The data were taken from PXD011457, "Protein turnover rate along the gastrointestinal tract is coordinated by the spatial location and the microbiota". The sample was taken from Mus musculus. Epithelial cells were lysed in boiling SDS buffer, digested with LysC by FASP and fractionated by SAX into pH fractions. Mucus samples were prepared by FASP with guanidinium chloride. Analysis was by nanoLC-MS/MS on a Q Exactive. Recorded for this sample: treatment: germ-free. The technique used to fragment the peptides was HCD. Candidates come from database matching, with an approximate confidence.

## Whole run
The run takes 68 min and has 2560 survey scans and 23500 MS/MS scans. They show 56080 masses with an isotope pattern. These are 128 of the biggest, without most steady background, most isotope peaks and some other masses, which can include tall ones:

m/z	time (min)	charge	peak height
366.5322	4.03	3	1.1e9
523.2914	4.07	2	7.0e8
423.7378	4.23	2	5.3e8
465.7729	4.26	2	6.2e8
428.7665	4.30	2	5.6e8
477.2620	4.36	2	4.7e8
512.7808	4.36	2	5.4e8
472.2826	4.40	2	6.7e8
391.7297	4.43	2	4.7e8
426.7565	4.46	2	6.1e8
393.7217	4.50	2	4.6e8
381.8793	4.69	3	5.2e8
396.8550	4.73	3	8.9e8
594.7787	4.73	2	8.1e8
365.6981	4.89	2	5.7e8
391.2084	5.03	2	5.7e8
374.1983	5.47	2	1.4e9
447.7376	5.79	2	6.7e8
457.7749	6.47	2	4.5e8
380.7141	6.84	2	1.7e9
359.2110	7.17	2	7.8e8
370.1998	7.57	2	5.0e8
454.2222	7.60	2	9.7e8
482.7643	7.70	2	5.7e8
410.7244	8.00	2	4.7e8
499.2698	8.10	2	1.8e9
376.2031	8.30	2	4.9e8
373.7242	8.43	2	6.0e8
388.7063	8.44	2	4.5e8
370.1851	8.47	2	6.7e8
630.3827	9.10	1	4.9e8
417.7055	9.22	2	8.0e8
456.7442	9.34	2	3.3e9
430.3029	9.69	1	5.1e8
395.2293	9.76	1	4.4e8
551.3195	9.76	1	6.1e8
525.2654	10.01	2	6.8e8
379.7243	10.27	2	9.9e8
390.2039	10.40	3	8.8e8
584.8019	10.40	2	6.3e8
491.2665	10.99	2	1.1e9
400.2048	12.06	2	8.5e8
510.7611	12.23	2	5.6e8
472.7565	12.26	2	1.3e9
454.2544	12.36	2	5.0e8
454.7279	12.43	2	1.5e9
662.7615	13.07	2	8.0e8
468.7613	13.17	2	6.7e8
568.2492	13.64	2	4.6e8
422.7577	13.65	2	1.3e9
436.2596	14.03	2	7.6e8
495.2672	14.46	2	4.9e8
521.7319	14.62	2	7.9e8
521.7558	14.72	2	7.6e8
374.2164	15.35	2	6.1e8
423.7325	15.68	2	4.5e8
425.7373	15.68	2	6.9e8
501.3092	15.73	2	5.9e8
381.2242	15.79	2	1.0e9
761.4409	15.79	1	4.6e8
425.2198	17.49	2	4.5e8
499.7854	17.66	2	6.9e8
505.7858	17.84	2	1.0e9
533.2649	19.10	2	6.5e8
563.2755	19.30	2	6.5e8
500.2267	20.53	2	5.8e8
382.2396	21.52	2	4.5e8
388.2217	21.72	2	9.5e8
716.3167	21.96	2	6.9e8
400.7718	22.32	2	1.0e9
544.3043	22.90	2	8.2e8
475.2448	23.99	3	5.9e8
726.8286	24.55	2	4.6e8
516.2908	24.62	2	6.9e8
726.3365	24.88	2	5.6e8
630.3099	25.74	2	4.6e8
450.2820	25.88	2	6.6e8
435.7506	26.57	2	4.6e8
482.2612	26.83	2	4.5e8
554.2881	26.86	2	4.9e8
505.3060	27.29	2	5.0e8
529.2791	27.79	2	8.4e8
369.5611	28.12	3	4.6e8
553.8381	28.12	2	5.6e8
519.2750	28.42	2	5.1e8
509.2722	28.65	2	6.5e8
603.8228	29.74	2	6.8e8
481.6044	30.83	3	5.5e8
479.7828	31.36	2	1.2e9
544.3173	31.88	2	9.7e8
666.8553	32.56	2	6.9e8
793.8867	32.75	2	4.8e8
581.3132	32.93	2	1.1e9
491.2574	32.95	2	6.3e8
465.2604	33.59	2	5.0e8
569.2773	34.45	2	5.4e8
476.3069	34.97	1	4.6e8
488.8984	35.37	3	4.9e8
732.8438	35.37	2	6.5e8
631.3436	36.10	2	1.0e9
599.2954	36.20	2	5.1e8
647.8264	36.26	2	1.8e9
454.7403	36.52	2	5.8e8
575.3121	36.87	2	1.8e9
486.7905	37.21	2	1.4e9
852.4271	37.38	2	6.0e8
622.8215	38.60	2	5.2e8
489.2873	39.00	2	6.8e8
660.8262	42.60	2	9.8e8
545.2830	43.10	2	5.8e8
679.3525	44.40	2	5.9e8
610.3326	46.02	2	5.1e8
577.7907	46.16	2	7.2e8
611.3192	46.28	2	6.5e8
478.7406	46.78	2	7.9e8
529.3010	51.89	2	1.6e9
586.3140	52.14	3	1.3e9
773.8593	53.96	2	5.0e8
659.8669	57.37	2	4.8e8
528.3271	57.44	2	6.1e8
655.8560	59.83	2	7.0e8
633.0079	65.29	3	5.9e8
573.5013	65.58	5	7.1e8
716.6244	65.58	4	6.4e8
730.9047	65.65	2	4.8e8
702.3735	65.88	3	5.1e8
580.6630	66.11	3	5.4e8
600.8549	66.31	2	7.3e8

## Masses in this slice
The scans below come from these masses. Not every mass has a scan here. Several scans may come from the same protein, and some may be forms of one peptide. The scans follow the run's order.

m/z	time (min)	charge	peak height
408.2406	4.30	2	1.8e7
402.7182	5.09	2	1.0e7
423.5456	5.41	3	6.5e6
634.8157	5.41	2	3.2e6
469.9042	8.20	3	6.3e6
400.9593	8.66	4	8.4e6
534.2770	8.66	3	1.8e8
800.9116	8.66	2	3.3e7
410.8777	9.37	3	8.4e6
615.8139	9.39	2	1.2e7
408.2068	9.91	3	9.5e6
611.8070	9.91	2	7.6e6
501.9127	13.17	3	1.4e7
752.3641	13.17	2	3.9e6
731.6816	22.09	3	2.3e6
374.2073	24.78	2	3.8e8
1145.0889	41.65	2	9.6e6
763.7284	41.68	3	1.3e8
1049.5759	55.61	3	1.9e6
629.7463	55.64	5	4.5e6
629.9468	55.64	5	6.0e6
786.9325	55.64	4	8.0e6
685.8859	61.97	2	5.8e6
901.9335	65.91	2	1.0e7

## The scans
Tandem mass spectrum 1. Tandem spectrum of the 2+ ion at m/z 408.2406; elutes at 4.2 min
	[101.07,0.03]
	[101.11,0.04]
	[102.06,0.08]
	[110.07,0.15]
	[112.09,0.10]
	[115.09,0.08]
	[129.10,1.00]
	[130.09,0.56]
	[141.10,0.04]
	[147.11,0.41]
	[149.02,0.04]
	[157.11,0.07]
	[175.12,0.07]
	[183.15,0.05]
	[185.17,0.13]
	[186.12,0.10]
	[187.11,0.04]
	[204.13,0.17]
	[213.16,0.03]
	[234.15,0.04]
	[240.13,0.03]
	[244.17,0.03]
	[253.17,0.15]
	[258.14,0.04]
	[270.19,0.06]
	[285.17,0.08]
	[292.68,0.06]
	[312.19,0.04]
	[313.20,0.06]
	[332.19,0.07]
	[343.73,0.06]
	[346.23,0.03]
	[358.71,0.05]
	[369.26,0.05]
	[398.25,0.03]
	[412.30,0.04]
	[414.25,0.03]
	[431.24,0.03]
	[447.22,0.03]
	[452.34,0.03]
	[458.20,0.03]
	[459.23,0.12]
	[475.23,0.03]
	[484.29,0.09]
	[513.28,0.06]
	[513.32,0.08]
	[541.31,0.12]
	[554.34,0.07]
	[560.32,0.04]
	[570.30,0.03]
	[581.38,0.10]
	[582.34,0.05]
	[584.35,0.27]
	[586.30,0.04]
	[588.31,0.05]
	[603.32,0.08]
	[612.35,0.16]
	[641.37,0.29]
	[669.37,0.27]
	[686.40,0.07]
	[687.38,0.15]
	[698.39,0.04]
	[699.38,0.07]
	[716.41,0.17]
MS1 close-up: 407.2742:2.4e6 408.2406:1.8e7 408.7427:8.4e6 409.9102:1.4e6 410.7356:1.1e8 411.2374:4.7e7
Ranked matches:
1. VLRDGAGK	secure
Peak assignments: 147.11 = y1, 204.13 = y2, 332.19 = y4, 447.22 = y5, 603.32 = y6, 716.41 = y7, 358.71 = y7²⁺, 213.16 = b2, 369.26 = b3, 484.29 = b4, 541.31 = b5, 612.35 = b6, 669.37 = b7, 129.10 = y1-H2O, 130.09 = y1-NH3, 186.12 = y2-H2O, 187.11 = y2-NH3, 258.14 = y3-NH3, 586.30 = y6-NH3, 698.39 = y7-H2O, 699.38 = y7-NH3, 185.17 = a2, 513.32 = a5, 584.35 = a6, 641.37 = a7, 101.11 = immonium K, 112.09 = immonium R-NH3

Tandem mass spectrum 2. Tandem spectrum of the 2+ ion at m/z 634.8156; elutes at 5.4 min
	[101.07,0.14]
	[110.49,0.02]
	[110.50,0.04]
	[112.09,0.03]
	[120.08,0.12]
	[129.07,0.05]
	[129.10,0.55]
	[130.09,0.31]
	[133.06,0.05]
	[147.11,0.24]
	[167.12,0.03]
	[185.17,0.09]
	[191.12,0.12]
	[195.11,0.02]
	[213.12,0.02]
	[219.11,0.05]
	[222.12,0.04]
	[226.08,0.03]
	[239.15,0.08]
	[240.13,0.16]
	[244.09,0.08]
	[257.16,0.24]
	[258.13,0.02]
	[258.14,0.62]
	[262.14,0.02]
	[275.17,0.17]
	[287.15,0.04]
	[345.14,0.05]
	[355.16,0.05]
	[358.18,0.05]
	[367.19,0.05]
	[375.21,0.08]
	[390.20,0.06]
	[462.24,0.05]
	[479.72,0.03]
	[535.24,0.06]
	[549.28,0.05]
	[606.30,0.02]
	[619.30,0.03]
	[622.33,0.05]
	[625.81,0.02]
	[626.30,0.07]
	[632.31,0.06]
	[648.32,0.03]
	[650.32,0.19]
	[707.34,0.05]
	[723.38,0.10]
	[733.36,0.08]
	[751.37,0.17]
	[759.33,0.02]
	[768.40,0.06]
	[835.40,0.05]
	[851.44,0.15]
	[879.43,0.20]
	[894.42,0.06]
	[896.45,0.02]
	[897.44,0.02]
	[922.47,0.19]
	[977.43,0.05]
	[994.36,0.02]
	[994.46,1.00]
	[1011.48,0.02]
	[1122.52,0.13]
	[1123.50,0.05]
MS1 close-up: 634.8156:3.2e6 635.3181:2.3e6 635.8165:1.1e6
Ranked matches:
1. AFRSSTTQDQK	secure
Peak assignments: 147.11 = y1, 275.17 = y2, 390.20 = y3, 619.30 = y5, 894.42 = y8, 219.11 = b2, 375.21 = b3, 462.24 = b4, 549.28 = b5, 650.32 = b6, 751.37 = b7, 879.43 = b8, 994.46 = b9, 1122.52 = b10, 129.10 = y1-H2O, 130.09 = y1-NH3, 257.16 = y2-H2O, 258.14 = y2-NH3, 358.18 = b3-NH3, 632.31 = b6-H2O, 733.36 = b7-H2O, 367.19 = b7-H2O²⁺, 977.43 = b9-NH3, 191.12 = a2, 622.33 = a6, 723.38 = a7, 851.44 = a8, 625.81 = prec-H2O²⁺, 626.30 = prec-NH3²⁺, 244.09 = int QD, 345.14 = int TQD, 101.07 = immonium Q, 112.09 = immonium R-NH3, 120.08 = immonium F

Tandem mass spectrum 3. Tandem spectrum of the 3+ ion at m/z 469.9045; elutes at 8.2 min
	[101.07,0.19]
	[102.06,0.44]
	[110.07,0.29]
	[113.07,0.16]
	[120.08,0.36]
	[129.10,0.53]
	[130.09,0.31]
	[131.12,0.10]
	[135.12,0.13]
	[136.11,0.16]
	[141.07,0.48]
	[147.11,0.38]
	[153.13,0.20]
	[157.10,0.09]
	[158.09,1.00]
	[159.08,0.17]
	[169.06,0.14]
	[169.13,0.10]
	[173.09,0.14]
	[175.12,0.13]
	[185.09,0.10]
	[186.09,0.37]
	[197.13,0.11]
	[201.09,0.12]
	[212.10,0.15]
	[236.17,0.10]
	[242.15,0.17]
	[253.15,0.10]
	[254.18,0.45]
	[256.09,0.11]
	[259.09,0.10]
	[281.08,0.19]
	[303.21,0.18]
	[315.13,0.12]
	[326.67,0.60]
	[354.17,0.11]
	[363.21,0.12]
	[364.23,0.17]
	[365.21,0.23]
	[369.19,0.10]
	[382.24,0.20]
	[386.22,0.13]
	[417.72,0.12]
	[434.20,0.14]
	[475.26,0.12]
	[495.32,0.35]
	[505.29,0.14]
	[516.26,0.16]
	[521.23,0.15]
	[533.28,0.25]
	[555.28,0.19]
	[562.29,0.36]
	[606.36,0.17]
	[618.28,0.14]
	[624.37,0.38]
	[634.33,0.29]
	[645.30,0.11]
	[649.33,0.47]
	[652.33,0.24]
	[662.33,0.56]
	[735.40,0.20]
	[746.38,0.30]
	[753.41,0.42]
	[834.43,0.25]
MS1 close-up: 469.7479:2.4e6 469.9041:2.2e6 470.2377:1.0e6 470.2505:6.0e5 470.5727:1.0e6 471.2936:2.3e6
Ranked matches:
1. QRTFEPSSGDRK	secure
Peak assignments: 147.11 = y1, 303.21 = y2, 475.26 = y4, 562.29 = y5, 649.33 = y6, 746.38 = y7, 386.22 = b3, 533.28 = b4, 662.33 = b5, 129.10 = y1-H2O, 130.09 = y1-NH3, 369.19 = b3-NH3, 516.26 = b4-NH3, 645.30 = b5-NH3, 101.07 = a1, 505.29 = a4, 634.33 = a5, 102.06 = immonium E, 120.08 = immonium F

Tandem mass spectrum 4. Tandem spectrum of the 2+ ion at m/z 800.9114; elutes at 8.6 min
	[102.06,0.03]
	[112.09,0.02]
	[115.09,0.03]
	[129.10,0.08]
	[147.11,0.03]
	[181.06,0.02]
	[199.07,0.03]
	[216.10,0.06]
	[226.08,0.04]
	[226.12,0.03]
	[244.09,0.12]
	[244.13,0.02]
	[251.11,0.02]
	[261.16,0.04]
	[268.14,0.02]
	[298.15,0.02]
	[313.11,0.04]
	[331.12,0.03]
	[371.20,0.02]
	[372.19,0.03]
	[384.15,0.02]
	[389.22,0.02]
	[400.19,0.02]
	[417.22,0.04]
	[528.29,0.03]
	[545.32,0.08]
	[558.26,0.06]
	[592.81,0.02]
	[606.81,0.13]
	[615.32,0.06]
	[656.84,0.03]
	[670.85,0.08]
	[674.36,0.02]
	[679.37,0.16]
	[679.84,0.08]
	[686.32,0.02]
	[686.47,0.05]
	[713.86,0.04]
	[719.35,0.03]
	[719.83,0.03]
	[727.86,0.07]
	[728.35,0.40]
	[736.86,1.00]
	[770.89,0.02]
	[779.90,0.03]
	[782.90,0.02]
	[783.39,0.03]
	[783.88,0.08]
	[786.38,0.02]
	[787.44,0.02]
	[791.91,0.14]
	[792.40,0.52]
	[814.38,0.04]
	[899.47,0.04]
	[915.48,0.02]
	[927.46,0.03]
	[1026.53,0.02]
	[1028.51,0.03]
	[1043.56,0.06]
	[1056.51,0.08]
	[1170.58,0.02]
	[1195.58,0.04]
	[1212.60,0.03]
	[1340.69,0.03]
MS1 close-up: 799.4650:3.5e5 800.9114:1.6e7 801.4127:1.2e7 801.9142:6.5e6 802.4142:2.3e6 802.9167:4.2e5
Ranked matches:
1. NESARQQLERQNK	secure
Peak assignments: 147.11 = y1, 261.16 = y2, 389.22 = y3, 545.32 = y4, 674.36 = y5, 787.44 = y6, 1043.56 = y8, 679.37 = y11²⁺, 244.09 = b2, 331.12 = b3, 558.26 = b5, 686.32 = b6, 814.38 = b7, 927.46 = b8, 1056.51 = b9, 1212.60 = b10, 606.81 = b10²⁺, 727.86 = b12²⁺, 129.10 = y1-H2O, 244.13 = y2-NH3, 371.20 = y3-H2O, 372.19 = y3-NH3, 528.29 = y4-NH3, 1026.53 = y8-NH3, 1340.69 = y11-NH3, 670.85 = y11-NH3²⁺, 226.08 = b2-H2O, 313.11 = b3-H2O, 384.15 = b4-H2O, 1195.58 = b10-NH3, 719.35 = b12-NH3²⁺, 216.10 = a2, 786.38 = a7, 899.47 = a8, 1028.51 = a9, 791.91 = prec-H2O²⁺, 792.40 = prec-NH3²⁺, 102.06 = immonium E, 112.09 = immonium R-NH3

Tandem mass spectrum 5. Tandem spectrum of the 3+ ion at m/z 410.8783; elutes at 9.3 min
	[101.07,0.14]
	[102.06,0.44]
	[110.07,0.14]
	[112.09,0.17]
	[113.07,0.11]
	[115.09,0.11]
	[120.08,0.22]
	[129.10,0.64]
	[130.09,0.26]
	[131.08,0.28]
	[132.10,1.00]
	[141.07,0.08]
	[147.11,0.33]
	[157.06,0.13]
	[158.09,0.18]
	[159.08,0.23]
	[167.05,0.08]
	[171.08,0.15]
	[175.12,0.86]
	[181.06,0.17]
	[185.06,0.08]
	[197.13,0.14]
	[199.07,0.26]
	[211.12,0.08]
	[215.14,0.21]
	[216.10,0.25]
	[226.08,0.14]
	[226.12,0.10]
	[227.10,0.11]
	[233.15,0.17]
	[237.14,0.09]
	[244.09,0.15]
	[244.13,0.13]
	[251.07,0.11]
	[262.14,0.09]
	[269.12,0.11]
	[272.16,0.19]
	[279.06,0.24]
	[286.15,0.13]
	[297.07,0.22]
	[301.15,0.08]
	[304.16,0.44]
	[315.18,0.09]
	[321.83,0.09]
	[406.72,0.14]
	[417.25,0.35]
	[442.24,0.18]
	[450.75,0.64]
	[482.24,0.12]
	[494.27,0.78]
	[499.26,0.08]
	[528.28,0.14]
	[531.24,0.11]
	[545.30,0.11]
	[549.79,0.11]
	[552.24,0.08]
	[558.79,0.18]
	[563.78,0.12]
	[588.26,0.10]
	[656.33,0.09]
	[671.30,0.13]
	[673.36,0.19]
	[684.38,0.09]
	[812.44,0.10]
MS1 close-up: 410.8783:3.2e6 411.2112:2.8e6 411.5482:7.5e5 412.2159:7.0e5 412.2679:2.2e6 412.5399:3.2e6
Compared with scan 4, the neutral mass is about 370.20 Da lighter. The peaks in common include that scan's b2. Moved by the same mass, divided by the ion's charge: that scan's y4 to 175.12 (y1 here), y5 to 304.16 (y2 here), y6 to 417.25 (y3 here), y8 to 673.36 (y5 here), y11²⁺ to 494.27 (y8²⁺ here).
Ranked matches:
1. NESARQQLER	secure
Peak assignments: 175.12 = y1, 304.16 = y2, 417.25 = y3, 545.30 = y4, 673.36 = y5, 450.75 = y7²⁺, 494.27 = y8²⁺, 558.79 = y9²⁺, 244.09 = b2, 158.09 = y1-NH3, 286.15 = y2-H2O, 528.28 = y4-NH3, 656.33 = y5-NH3, 812.44 = y6-NH3, 406.72 = y6-NH3²⁺, 442.24 = y7-NH3²⁺, 549.79 = y9-H2O²⁺, 226.08 = b2-H2O, 216.10 = a2, 315.18 = int SAR, 101.07 = immonium Q, 102.06 = immonium E, 112.09 = immonium R-NH3

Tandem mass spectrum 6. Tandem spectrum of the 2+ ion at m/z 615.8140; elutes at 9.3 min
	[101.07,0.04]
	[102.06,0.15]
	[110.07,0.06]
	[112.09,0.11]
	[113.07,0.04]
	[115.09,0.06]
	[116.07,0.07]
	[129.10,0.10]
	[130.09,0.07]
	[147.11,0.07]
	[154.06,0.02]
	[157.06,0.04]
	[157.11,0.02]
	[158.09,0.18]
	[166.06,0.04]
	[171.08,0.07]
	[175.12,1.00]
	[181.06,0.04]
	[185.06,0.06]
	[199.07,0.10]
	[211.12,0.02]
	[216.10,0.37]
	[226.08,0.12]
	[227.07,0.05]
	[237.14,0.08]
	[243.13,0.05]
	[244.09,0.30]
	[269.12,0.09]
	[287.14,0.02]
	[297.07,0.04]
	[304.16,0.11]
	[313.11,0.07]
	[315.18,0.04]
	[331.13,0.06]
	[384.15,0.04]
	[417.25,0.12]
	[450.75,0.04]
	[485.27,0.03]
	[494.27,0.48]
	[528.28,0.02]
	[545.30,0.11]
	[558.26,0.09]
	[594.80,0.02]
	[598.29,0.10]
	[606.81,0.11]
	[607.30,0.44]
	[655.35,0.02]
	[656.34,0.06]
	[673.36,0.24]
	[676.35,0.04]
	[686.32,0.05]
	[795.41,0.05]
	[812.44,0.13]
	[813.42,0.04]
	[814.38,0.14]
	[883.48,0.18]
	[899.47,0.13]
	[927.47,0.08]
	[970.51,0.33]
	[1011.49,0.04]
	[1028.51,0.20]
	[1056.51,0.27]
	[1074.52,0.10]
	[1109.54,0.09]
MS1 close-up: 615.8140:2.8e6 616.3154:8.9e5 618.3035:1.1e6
The same neutral mass as scan 5, in a different charge state and at about the same time. The peaks in common include that scan's b2, y1, y2, y3, y4, y5, y7²⁺ and y8²⁺.
Ranked matches:
1. NESARQQLER	secure
Peak assignments: 175.12 = y1, 304.16 = y2, 417.25 = y3, 545.30 = y4, 673.36 = y5, 450.75 = y7²⁺, 494.27 = y8²⁺, 244.09 = b2, 331.13 = b3, 558.26 = b5, 686.32 = b6, 814.38 = b7, 927.47 = b8, 1056.51 = b9, 157.11 = y1-H2O, 158.09 = y1-NH3, 287.14 = y2-NH3, 528.28 = y4-NH3, 655.35 = y5-H2O, 656.34 = y5-NH3, 812.44 = y6-NH3, 883.48 = y7-NH3, 970.51 = y8-NH3, 485.27 = y8-H2O²⁺, 226.08 = b2-H2O, 227.07 = b2-NH3, 313.11 = b3-H2O, 384.15 = b4-H2O, 216.10 = a2, 899.47 = a8, 1028.51 = a9, 606.81 = prec-H2O²⁺, 607.30 = prec-NH3²⁺, 243.13 = int LE, 315.18 = int SAR, 101.07 = immonium Q, 102.06 = immonium E, 112.09 = immonium R-NH3

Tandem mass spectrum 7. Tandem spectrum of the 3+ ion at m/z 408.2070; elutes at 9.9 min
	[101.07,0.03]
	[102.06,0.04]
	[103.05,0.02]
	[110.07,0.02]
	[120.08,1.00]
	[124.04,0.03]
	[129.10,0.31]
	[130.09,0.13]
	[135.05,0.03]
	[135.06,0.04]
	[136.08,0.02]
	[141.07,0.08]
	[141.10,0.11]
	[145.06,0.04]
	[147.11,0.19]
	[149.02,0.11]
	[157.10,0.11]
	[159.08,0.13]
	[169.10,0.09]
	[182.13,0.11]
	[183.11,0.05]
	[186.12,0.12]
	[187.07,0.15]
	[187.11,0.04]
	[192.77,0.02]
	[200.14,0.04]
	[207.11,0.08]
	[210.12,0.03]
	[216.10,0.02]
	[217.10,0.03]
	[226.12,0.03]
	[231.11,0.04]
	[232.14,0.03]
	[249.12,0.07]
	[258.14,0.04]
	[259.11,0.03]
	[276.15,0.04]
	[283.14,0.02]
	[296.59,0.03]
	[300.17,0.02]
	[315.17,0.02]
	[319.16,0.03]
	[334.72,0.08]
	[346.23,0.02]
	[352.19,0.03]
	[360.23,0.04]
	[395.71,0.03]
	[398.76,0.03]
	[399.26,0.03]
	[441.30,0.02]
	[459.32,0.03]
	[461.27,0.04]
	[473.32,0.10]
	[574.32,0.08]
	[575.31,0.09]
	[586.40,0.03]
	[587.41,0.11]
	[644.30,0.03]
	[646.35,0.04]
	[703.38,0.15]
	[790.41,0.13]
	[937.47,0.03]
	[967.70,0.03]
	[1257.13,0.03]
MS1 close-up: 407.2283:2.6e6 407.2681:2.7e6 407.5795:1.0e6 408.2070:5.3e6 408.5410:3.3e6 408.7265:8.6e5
Ranked matches:
1. VGEFSGANK[+57.0215]EK	favoured
Peak assignments: 147.11 = y1, 276.15 = y2, 461.27 = y3, 575.31 = y4, 646.35 = y5, 703.38 = y6, 352.19 = y6²⁺, 790.41 = y7, 395.71 = y7²⁺, 937.47 = y8, 157.10 = b2, 130.09 = y1-NH3, 315.17 = y5-NH3²⁺, 129.10 = a2, 258.14 = a3, 145.06 = int SG, 159.08 = int GE-CO, 187.07 = int GE, 216.10 = int SGA, 300.17 = int NK[+57.0215], 102.06 = immonium E, 120.08 = immonium F

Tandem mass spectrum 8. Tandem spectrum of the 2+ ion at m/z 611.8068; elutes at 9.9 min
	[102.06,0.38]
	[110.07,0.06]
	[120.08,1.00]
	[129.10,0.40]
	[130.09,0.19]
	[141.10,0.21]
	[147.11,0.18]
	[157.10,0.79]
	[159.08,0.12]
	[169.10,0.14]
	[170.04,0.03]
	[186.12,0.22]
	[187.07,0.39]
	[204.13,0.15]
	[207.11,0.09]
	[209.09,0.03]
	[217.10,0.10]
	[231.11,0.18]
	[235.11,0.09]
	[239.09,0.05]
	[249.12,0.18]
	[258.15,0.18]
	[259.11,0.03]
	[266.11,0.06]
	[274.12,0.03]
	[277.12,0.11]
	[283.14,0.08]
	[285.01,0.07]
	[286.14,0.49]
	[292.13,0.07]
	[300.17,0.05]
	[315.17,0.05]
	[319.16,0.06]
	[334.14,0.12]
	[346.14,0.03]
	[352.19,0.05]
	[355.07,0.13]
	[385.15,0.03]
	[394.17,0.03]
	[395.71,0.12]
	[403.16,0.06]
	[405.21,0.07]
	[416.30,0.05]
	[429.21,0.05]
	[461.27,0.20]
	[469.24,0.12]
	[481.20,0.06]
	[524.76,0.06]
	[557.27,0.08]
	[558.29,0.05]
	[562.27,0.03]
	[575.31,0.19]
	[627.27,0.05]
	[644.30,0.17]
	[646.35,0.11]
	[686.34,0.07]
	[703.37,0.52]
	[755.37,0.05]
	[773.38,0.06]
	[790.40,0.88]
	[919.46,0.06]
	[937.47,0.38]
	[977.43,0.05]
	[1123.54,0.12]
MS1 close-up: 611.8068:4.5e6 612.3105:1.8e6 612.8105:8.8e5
Ranked matches:
1. VGEFSGANK[+57.0215]EK	uncertain
2. VGEFSGANKE[+57.0215]K	outside chance
Same sequence; the site is what is uncertain.
Peak assignments (first sequence): 147.11 = y1, 461.27 = y3, 575.31 = y4, 646.35 = y5, 703.37 = y6, 352.19 = y6²⁺, 790.40 = y7, 395.71 = y7²⁺, 937.47 = y8, 469.24 = y8²⁺, 1123.54 = y10, 562.27 = y10²⁺, 157.10 = b2, 286.14 = b3, 130.09 = y1-NH3, 558.29 = y4-NH3, 315.17 = y5-NH3²⁺, 686.34 = y6-NH3, 773.38 = y7-NH3, 919.46 = y8-H2O, 524.76 = y9-H2O²⁺, 129.10 = a2, 258.15 = a3, 159.08 = int GE-CO, 187.07 = int GE, 207.11 = int FS-CO, 217.10 = int FS-H2O, 235.11 = int FS, 249.12 = int EF-CO, 259.11 = int EF-H2O, 274.12 = int FSG-H2O, 277.12 = int EF, 292.13 = int FSG, 300.17 = int NK[+57.0215], 334.14 = int GEF, 429.21 = int NK[+57.0215]E, 102.06 = immonium E, 120.08 = immonium F

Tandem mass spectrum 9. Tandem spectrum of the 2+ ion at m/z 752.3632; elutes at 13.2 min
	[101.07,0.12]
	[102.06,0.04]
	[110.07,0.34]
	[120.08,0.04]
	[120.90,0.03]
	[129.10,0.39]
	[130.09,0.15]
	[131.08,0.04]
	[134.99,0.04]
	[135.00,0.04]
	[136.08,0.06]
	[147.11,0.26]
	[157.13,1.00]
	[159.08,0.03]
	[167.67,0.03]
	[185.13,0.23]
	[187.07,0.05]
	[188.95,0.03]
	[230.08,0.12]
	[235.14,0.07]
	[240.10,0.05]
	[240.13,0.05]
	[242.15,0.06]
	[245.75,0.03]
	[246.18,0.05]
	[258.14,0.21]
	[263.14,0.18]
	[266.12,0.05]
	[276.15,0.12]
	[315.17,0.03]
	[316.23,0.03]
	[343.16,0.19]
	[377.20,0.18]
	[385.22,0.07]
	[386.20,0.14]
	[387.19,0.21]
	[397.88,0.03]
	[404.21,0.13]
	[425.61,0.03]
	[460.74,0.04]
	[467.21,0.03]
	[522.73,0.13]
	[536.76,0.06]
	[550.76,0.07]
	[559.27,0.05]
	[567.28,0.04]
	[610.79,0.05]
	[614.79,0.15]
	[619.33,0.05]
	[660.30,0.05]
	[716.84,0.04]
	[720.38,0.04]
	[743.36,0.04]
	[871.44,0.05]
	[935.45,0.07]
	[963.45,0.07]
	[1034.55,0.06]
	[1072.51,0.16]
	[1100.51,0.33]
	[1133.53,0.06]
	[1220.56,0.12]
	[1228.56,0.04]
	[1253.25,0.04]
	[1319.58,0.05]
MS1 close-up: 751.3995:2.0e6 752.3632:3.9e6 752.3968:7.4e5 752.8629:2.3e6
Ranked matches:
1. AIGEFDRSSHQEK	secure
Peak assignments: 147.11 = y1, 276.15 = y2, 404.21 = y3, 871.44 = y7, 1133.53 = y9, 567.28 = y9²⁺, 1319.58 = y11, 660.30 = y11²⁺, 716.84 = y12²⁺, 185.13 = b2, 242.15 = b3, 963.45 = b9, 1100.51 = b10, 550.76 = b10²⁺, 1228.56 = b11, 614.79 = b11²⁺, 129.10 = y1-H2O, 130.09 = y1-NH3, 258.14 = y2-H2O, 386.20 = y3-H2O, 387.19 = y3-NH3, 157.13 = a2, 935.45 = a9, 1072.51 = a10, 743.36 = prec-H2O²⁺, 159.08 = int GE-CO, 187.07 = int GE, 266.12 = int HQ, 101.07 = immonium Q, 102.06 = immonium E, 110.07 = immonium H, 120.08 = immonium F

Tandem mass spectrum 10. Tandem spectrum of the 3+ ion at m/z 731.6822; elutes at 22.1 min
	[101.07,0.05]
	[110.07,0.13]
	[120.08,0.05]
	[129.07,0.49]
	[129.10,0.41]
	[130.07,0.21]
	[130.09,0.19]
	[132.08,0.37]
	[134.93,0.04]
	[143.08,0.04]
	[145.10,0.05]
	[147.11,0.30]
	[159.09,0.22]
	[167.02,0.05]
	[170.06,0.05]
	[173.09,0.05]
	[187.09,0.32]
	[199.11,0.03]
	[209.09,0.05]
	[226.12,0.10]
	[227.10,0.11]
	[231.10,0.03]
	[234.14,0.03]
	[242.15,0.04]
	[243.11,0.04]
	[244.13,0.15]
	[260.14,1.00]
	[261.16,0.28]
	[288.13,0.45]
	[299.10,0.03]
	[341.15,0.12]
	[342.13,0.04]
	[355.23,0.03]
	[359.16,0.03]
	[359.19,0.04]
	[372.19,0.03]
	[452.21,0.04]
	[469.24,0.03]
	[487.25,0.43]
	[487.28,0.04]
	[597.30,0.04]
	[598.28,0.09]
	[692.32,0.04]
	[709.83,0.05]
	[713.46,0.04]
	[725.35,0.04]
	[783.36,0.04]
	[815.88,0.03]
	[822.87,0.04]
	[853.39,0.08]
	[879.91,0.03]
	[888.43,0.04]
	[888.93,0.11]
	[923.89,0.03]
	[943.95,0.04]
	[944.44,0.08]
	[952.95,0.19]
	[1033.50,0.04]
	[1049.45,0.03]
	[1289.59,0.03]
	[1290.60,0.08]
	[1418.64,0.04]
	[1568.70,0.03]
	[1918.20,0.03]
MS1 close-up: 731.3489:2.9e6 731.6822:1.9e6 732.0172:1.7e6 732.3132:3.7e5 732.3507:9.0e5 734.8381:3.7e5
Ranked matches:
1. TWETMQHERHLQQPENK at M+1	probable
Peak assignments: 147.11 = y1, 261.16 = y2, 487.25 = y4, 244.13 = y4²⁺, 372.19 = y6²⁺, 888.43 = y14²⁺, 952.95 = y15²⁺, 288.13 = b2, 853.39 = b13²⁺, 129.10 = y1-H2O, 130.09 = y1-NH3, 187.09 = y3-NH3²⁺, 469.24 = y4-H2O, 597.30 = y5-H2O, 598.28 = y5-NH3, 943.95 = y15-H2O²⁺, 944.44 = y15-NH3²⁺, 260.14 = a2, 199.11 = int PE-CO, 209.09 = int PE-H2O, 226.12 = int QP, 227.10 = int PE, 231.10 = int ET, 242.15 = int LQ, 341.15 = int PEN, 101.07 = immonium Q, 110.07 = immonium H, 159.09 = immonium W, 888.93 = y14²⁺+i

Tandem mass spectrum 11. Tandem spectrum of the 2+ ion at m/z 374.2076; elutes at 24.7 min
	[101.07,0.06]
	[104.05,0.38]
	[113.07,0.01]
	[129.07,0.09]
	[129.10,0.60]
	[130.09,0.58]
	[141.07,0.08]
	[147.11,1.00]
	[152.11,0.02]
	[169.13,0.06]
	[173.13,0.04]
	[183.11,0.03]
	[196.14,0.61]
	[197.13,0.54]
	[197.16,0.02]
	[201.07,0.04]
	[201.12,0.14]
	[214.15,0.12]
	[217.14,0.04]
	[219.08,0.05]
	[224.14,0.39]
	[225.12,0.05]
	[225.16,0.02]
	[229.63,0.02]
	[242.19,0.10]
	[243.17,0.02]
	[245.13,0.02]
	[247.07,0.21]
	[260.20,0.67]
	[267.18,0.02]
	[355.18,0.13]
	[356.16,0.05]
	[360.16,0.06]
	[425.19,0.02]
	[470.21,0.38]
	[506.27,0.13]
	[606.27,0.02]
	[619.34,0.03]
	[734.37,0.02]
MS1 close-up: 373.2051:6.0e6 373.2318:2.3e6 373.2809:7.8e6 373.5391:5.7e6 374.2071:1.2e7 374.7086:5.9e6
Ranked matches: not identified

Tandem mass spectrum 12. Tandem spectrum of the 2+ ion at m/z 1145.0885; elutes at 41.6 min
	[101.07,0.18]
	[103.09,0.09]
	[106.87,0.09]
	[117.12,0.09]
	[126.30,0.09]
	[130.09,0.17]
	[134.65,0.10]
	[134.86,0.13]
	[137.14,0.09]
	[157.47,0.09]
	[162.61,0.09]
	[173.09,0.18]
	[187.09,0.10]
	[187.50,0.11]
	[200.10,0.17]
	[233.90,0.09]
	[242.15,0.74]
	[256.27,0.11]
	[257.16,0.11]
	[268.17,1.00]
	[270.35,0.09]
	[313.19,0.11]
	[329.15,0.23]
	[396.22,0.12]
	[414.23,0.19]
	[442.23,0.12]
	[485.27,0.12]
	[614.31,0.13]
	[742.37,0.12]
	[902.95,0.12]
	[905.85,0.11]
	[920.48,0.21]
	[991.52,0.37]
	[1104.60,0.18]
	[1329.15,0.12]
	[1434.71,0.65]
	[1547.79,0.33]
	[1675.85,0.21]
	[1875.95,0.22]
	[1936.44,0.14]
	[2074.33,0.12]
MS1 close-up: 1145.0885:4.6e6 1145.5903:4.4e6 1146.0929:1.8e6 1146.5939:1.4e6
Ranked matches:
1. ATLQAEQLSNELATERSTAQK	probable
Peak assignments: 920.48 = y8, 991.52 = y9, 1104.60 = y10, 1434.71 = y13, 1547.79 = y14, 1675.85 = y15, 902.95 = y16²⁺, 1875.95 = y17, 173.09 = b2, 414.23 = b4, 485.27 = b5, 614.31 = b6, 742.37 = b7, 130.09 = y1-NH3, 257.16 = y2-H2O, 268.17 = b3-H2O, 396.22 = b4-H2O, 200.10 = int QA, 242.15 = int LQ, 313.19 = int LQA, 329.15 = int QAE, 442.23 = int LQAE, 101.07 = immonium Q

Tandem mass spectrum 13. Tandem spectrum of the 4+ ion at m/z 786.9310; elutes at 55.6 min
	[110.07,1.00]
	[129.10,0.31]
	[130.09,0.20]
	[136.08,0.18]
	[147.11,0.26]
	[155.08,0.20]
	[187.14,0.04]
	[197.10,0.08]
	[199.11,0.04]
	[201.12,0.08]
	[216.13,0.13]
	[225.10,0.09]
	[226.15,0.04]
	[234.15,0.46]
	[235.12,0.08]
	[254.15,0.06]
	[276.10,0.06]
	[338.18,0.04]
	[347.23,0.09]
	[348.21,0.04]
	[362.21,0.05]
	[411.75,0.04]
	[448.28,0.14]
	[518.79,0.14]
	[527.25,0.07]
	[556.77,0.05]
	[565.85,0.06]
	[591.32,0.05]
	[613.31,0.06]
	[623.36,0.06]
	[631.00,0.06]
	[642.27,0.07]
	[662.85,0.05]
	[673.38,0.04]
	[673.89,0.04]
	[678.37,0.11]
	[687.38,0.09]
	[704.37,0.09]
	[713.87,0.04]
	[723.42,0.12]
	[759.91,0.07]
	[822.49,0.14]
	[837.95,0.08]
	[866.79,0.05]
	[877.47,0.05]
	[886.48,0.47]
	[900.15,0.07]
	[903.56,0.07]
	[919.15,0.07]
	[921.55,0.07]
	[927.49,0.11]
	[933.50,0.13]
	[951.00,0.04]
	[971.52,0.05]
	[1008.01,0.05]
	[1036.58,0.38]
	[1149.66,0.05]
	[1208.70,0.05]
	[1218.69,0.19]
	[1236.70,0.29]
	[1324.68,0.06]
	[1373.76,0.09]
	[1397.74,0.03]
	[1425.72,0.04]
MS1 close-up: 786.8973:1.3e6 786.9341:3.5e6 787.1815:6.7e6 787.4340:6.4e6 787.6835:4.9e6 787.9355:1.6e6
Ranked matches:
1. VPREQIVVDLSHPGVSADDQVSRLVTISK	secure
Peak assignments: 147.11 = y1, 234.15 = y2, 347.23 = y3, 448.28 = y4, 903.56 = y8, 565.85 = y10²⁺, 623.36 = y11²⁺, 759.91 = y14²⁺, 837.95 = y16²⁺, 886.48 = y17²⁺, 591.32 = y17³⁺, 723.42 = b6, 362.21 = b6²⁺, 822.49 = b7, 411.75 = b7²⁺, 921.55 = b8, 1036.58 = b9, 518.79 = b9²⁺, 1149.66 = b10, 1236.70 = b11, 1373.76 = b12, 687.38 = b12²⁺, 1008.01 = b19²⁺, 866.79 = b24³⁺, 933.50 = b26³⁺, 129.10 = y1-H2O, 130.09 = y1-NH3, 216.13 = y2-H2O, 877.47 = y17-H2O²⁺, 1218.69 = b11-H2O, 678.37 = b12-H2O²⁺, 1208.70 = a11, 155.08 = int PG, 197.10 = int SH-CO, 201.12 = int LS, 225.10 = int SH, 235.12 = int HP, 254.15 = int PGV, 338.18 = int LSH, 527.25 = int PGVSAD, 110.07 = immonium H

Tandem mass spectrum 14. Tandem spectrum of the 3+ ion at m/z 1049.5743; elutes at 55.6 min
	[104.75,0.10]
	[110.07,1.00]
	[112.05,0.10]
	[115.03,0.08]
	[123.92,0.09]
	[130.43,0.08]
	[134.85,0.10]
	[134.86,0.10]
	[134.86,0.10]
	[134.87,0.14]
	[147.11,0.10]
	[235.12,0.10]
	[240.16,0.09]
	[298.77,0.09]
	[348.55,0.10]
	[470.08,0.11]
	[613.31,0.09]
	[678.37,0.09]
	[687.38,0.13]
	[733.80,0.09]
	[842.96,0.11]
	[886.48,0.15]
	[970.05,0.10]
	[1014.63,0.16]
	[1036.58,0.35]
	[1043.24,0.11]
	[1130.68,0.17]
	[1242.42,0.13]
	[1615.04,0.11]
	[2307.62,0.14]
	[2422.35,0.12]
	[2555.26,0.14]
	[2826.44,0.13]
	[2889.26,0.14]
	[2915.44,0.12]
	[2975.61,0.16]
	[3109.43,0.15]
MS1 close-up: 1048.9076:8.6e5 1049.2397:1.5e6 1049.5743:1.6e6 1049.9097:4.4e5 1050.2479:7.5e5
Ranked matches:
1. VPREQIVVDLSHPGVSADDQVSRLVTISK at M+2	uncertain
Peak assignments: 147.11 = y1, 1130.68 = y10, 886.48 = y17²⁺, 1036.58 = b9, 687.38 = b12²⁺, 678.37 = b12-H2O²⁺, 110.07 = immonium H

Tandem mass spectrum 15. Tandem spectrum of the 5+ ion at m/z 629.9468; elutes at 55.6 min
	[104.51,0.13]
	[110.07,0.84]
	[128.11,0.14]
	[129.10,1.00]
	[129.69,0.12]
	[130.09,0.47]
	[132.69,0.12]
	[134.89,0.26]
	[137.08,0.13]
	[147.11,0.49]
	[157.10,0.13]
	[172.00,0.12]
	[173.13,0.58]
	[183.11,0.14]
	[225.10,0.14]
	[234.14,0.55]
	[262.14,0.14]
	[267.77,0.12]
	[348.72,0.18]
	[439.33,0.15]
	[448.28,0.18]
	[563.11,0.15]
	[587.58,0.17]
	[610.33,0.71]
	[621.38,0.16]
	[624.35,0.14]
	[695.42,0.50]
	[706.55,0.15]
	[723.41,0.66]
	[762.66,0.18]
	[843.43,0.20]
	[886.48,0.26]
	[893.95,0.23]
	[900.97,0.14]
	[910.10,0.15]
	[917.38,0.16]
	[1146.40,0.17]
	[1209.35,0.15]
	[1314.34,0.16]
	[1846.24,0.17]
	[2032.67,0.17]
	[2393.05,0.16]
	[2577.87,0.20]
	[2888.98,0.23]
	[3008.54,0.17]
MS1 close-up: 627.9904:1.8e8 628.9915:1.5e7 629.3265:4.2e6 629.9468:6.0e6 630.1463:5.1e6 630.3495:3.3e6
Ranked matches:
1. VPREQIVVDLSHPGVSADDQVSRLVTISK at M+1	uncertain
Peak assignments: 147.11 = y1, 234.14 = y2, 448.28 = y4, 886.48 = y17²⁺, 610.33 = b5, 723.41 = b6, 129.10 = y1-H2O, 130.09 = y1-NH3, 695.42 = a6, 624.35 = int PREQI, 110.07 = immonium H

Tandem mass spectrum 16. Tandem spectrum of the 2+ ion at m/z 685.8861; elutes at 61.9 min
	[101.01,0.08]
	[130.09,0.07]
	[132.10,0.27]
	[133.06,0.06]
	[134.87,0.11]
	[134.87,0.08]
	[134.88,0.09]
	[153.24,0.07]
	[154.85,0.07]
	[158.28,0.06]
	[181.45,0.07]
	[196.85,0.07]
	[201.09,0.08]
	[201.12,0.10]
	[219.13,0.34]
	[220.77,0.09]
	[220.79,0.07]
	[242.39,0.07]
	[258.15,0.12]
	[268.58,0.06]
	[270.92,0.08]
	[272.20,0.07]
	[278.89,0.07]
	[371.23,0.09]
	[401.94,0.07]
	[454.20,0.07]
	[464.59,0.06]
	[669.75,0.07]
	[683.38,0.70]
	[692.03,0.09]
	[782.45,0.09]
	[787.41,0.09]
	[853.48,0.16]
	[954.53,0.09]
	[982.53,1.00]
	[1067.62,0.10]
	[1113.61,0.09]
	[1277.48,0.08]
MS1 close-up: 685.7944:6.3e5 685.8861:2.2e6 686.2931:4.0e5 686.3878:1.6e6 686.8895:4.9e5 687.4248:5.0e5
Ranked matches:
1. GQRLLDVAELGSL	secure
Peak assignments: 132.10 = y1, 219.13 = y2, 683.38 = b6, 782.45 = b7, 853.48 = b8, 982.53 = b9, 201.12 = y2-H2O, 258.15 = y3-H2O, 371.23 = y4-H2O, 954.53 = a9, 201.09 = int AE

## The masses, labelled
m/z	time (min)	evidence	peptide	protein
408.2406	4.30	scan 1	VLRDGAGK	Grb2
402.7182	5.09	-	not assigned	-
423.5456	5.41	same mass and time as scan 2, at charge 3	AFRSSTTQDQK	Wasf2
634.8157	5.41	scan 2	AFRSSTTQDQK	Wasf2
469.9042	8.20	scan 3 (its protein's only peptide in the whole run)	QRTFEPSSGDRK	Gsdmd (rests on one peptide)
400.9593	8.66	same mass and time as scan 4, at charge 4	NESARQQLERQNK	Myh11
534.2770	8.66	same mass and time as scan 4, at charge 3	NESARQQLERQNK	Myh11
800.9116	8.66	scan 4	NESARQQLERQNK	Myh11
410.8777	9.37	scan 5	NESARQQLER	Myh11
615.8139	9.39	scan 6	NESARQQLER	Myh11
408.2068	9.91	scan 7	VGEFSGANK[+57.0215]EK (uncertain)	Txn, if the peptide is right
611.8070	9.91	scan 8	VGEFSGANK[+57.0215]EK (uncertain)	Txn, if the peptide is right
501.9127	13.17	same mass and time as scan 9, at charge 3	AIGEFDRSSHQEK	Uap1
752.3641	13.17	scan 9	AIGEFDRSSHQEK	Uap1
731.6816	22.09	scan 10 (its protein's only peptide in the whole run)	TWETMQHERHLQQPENK at M+1	Gsdmd (rests on one peptide)
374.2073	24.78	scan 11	not assigned	-
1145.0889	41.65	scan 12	ATLQAEQLSNELATERSTAQK	Myh11
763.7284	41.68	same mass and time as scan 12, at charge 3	ATLQAEQLSNELATERSTAQK	Myh11
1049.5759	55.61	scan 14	VPREQIVVDLSHPGVSADDQVSRLVTISK at M+2 (uncertain)	Ugdh, if the peptide is right
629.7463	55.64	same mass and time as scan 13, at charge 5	VPREQIVVDLSHPGVSADDQVSRLVTISK	Ugdh
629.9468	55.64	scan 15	VPREQIVVDLSHPGVSADDQVSRLVTISK at M+1 (uncertain)	Ugdh, if the peptide is right
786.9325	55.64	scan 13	VPREQIVVDLSHPGVSADDQVSRLVTISK	Ugdh
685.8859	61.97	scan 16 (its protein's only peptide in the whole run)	GQRLLDVAELGSL	Lrg1 (rests on one peptide)
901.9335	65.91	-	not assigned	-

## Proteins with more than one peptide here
- Scans 3 and 10: 2 peptides of Gasdermin-D (Gsdmd, Q9D8T2). These scans cover residues 130-146 and 238-249 of its 487 residues.
- Scans 4, 5, 6 and 12: 3 peptides of Myosin-11 (Myh11, O08638). These scans cover residues 1762-1795 of its 1972 residues.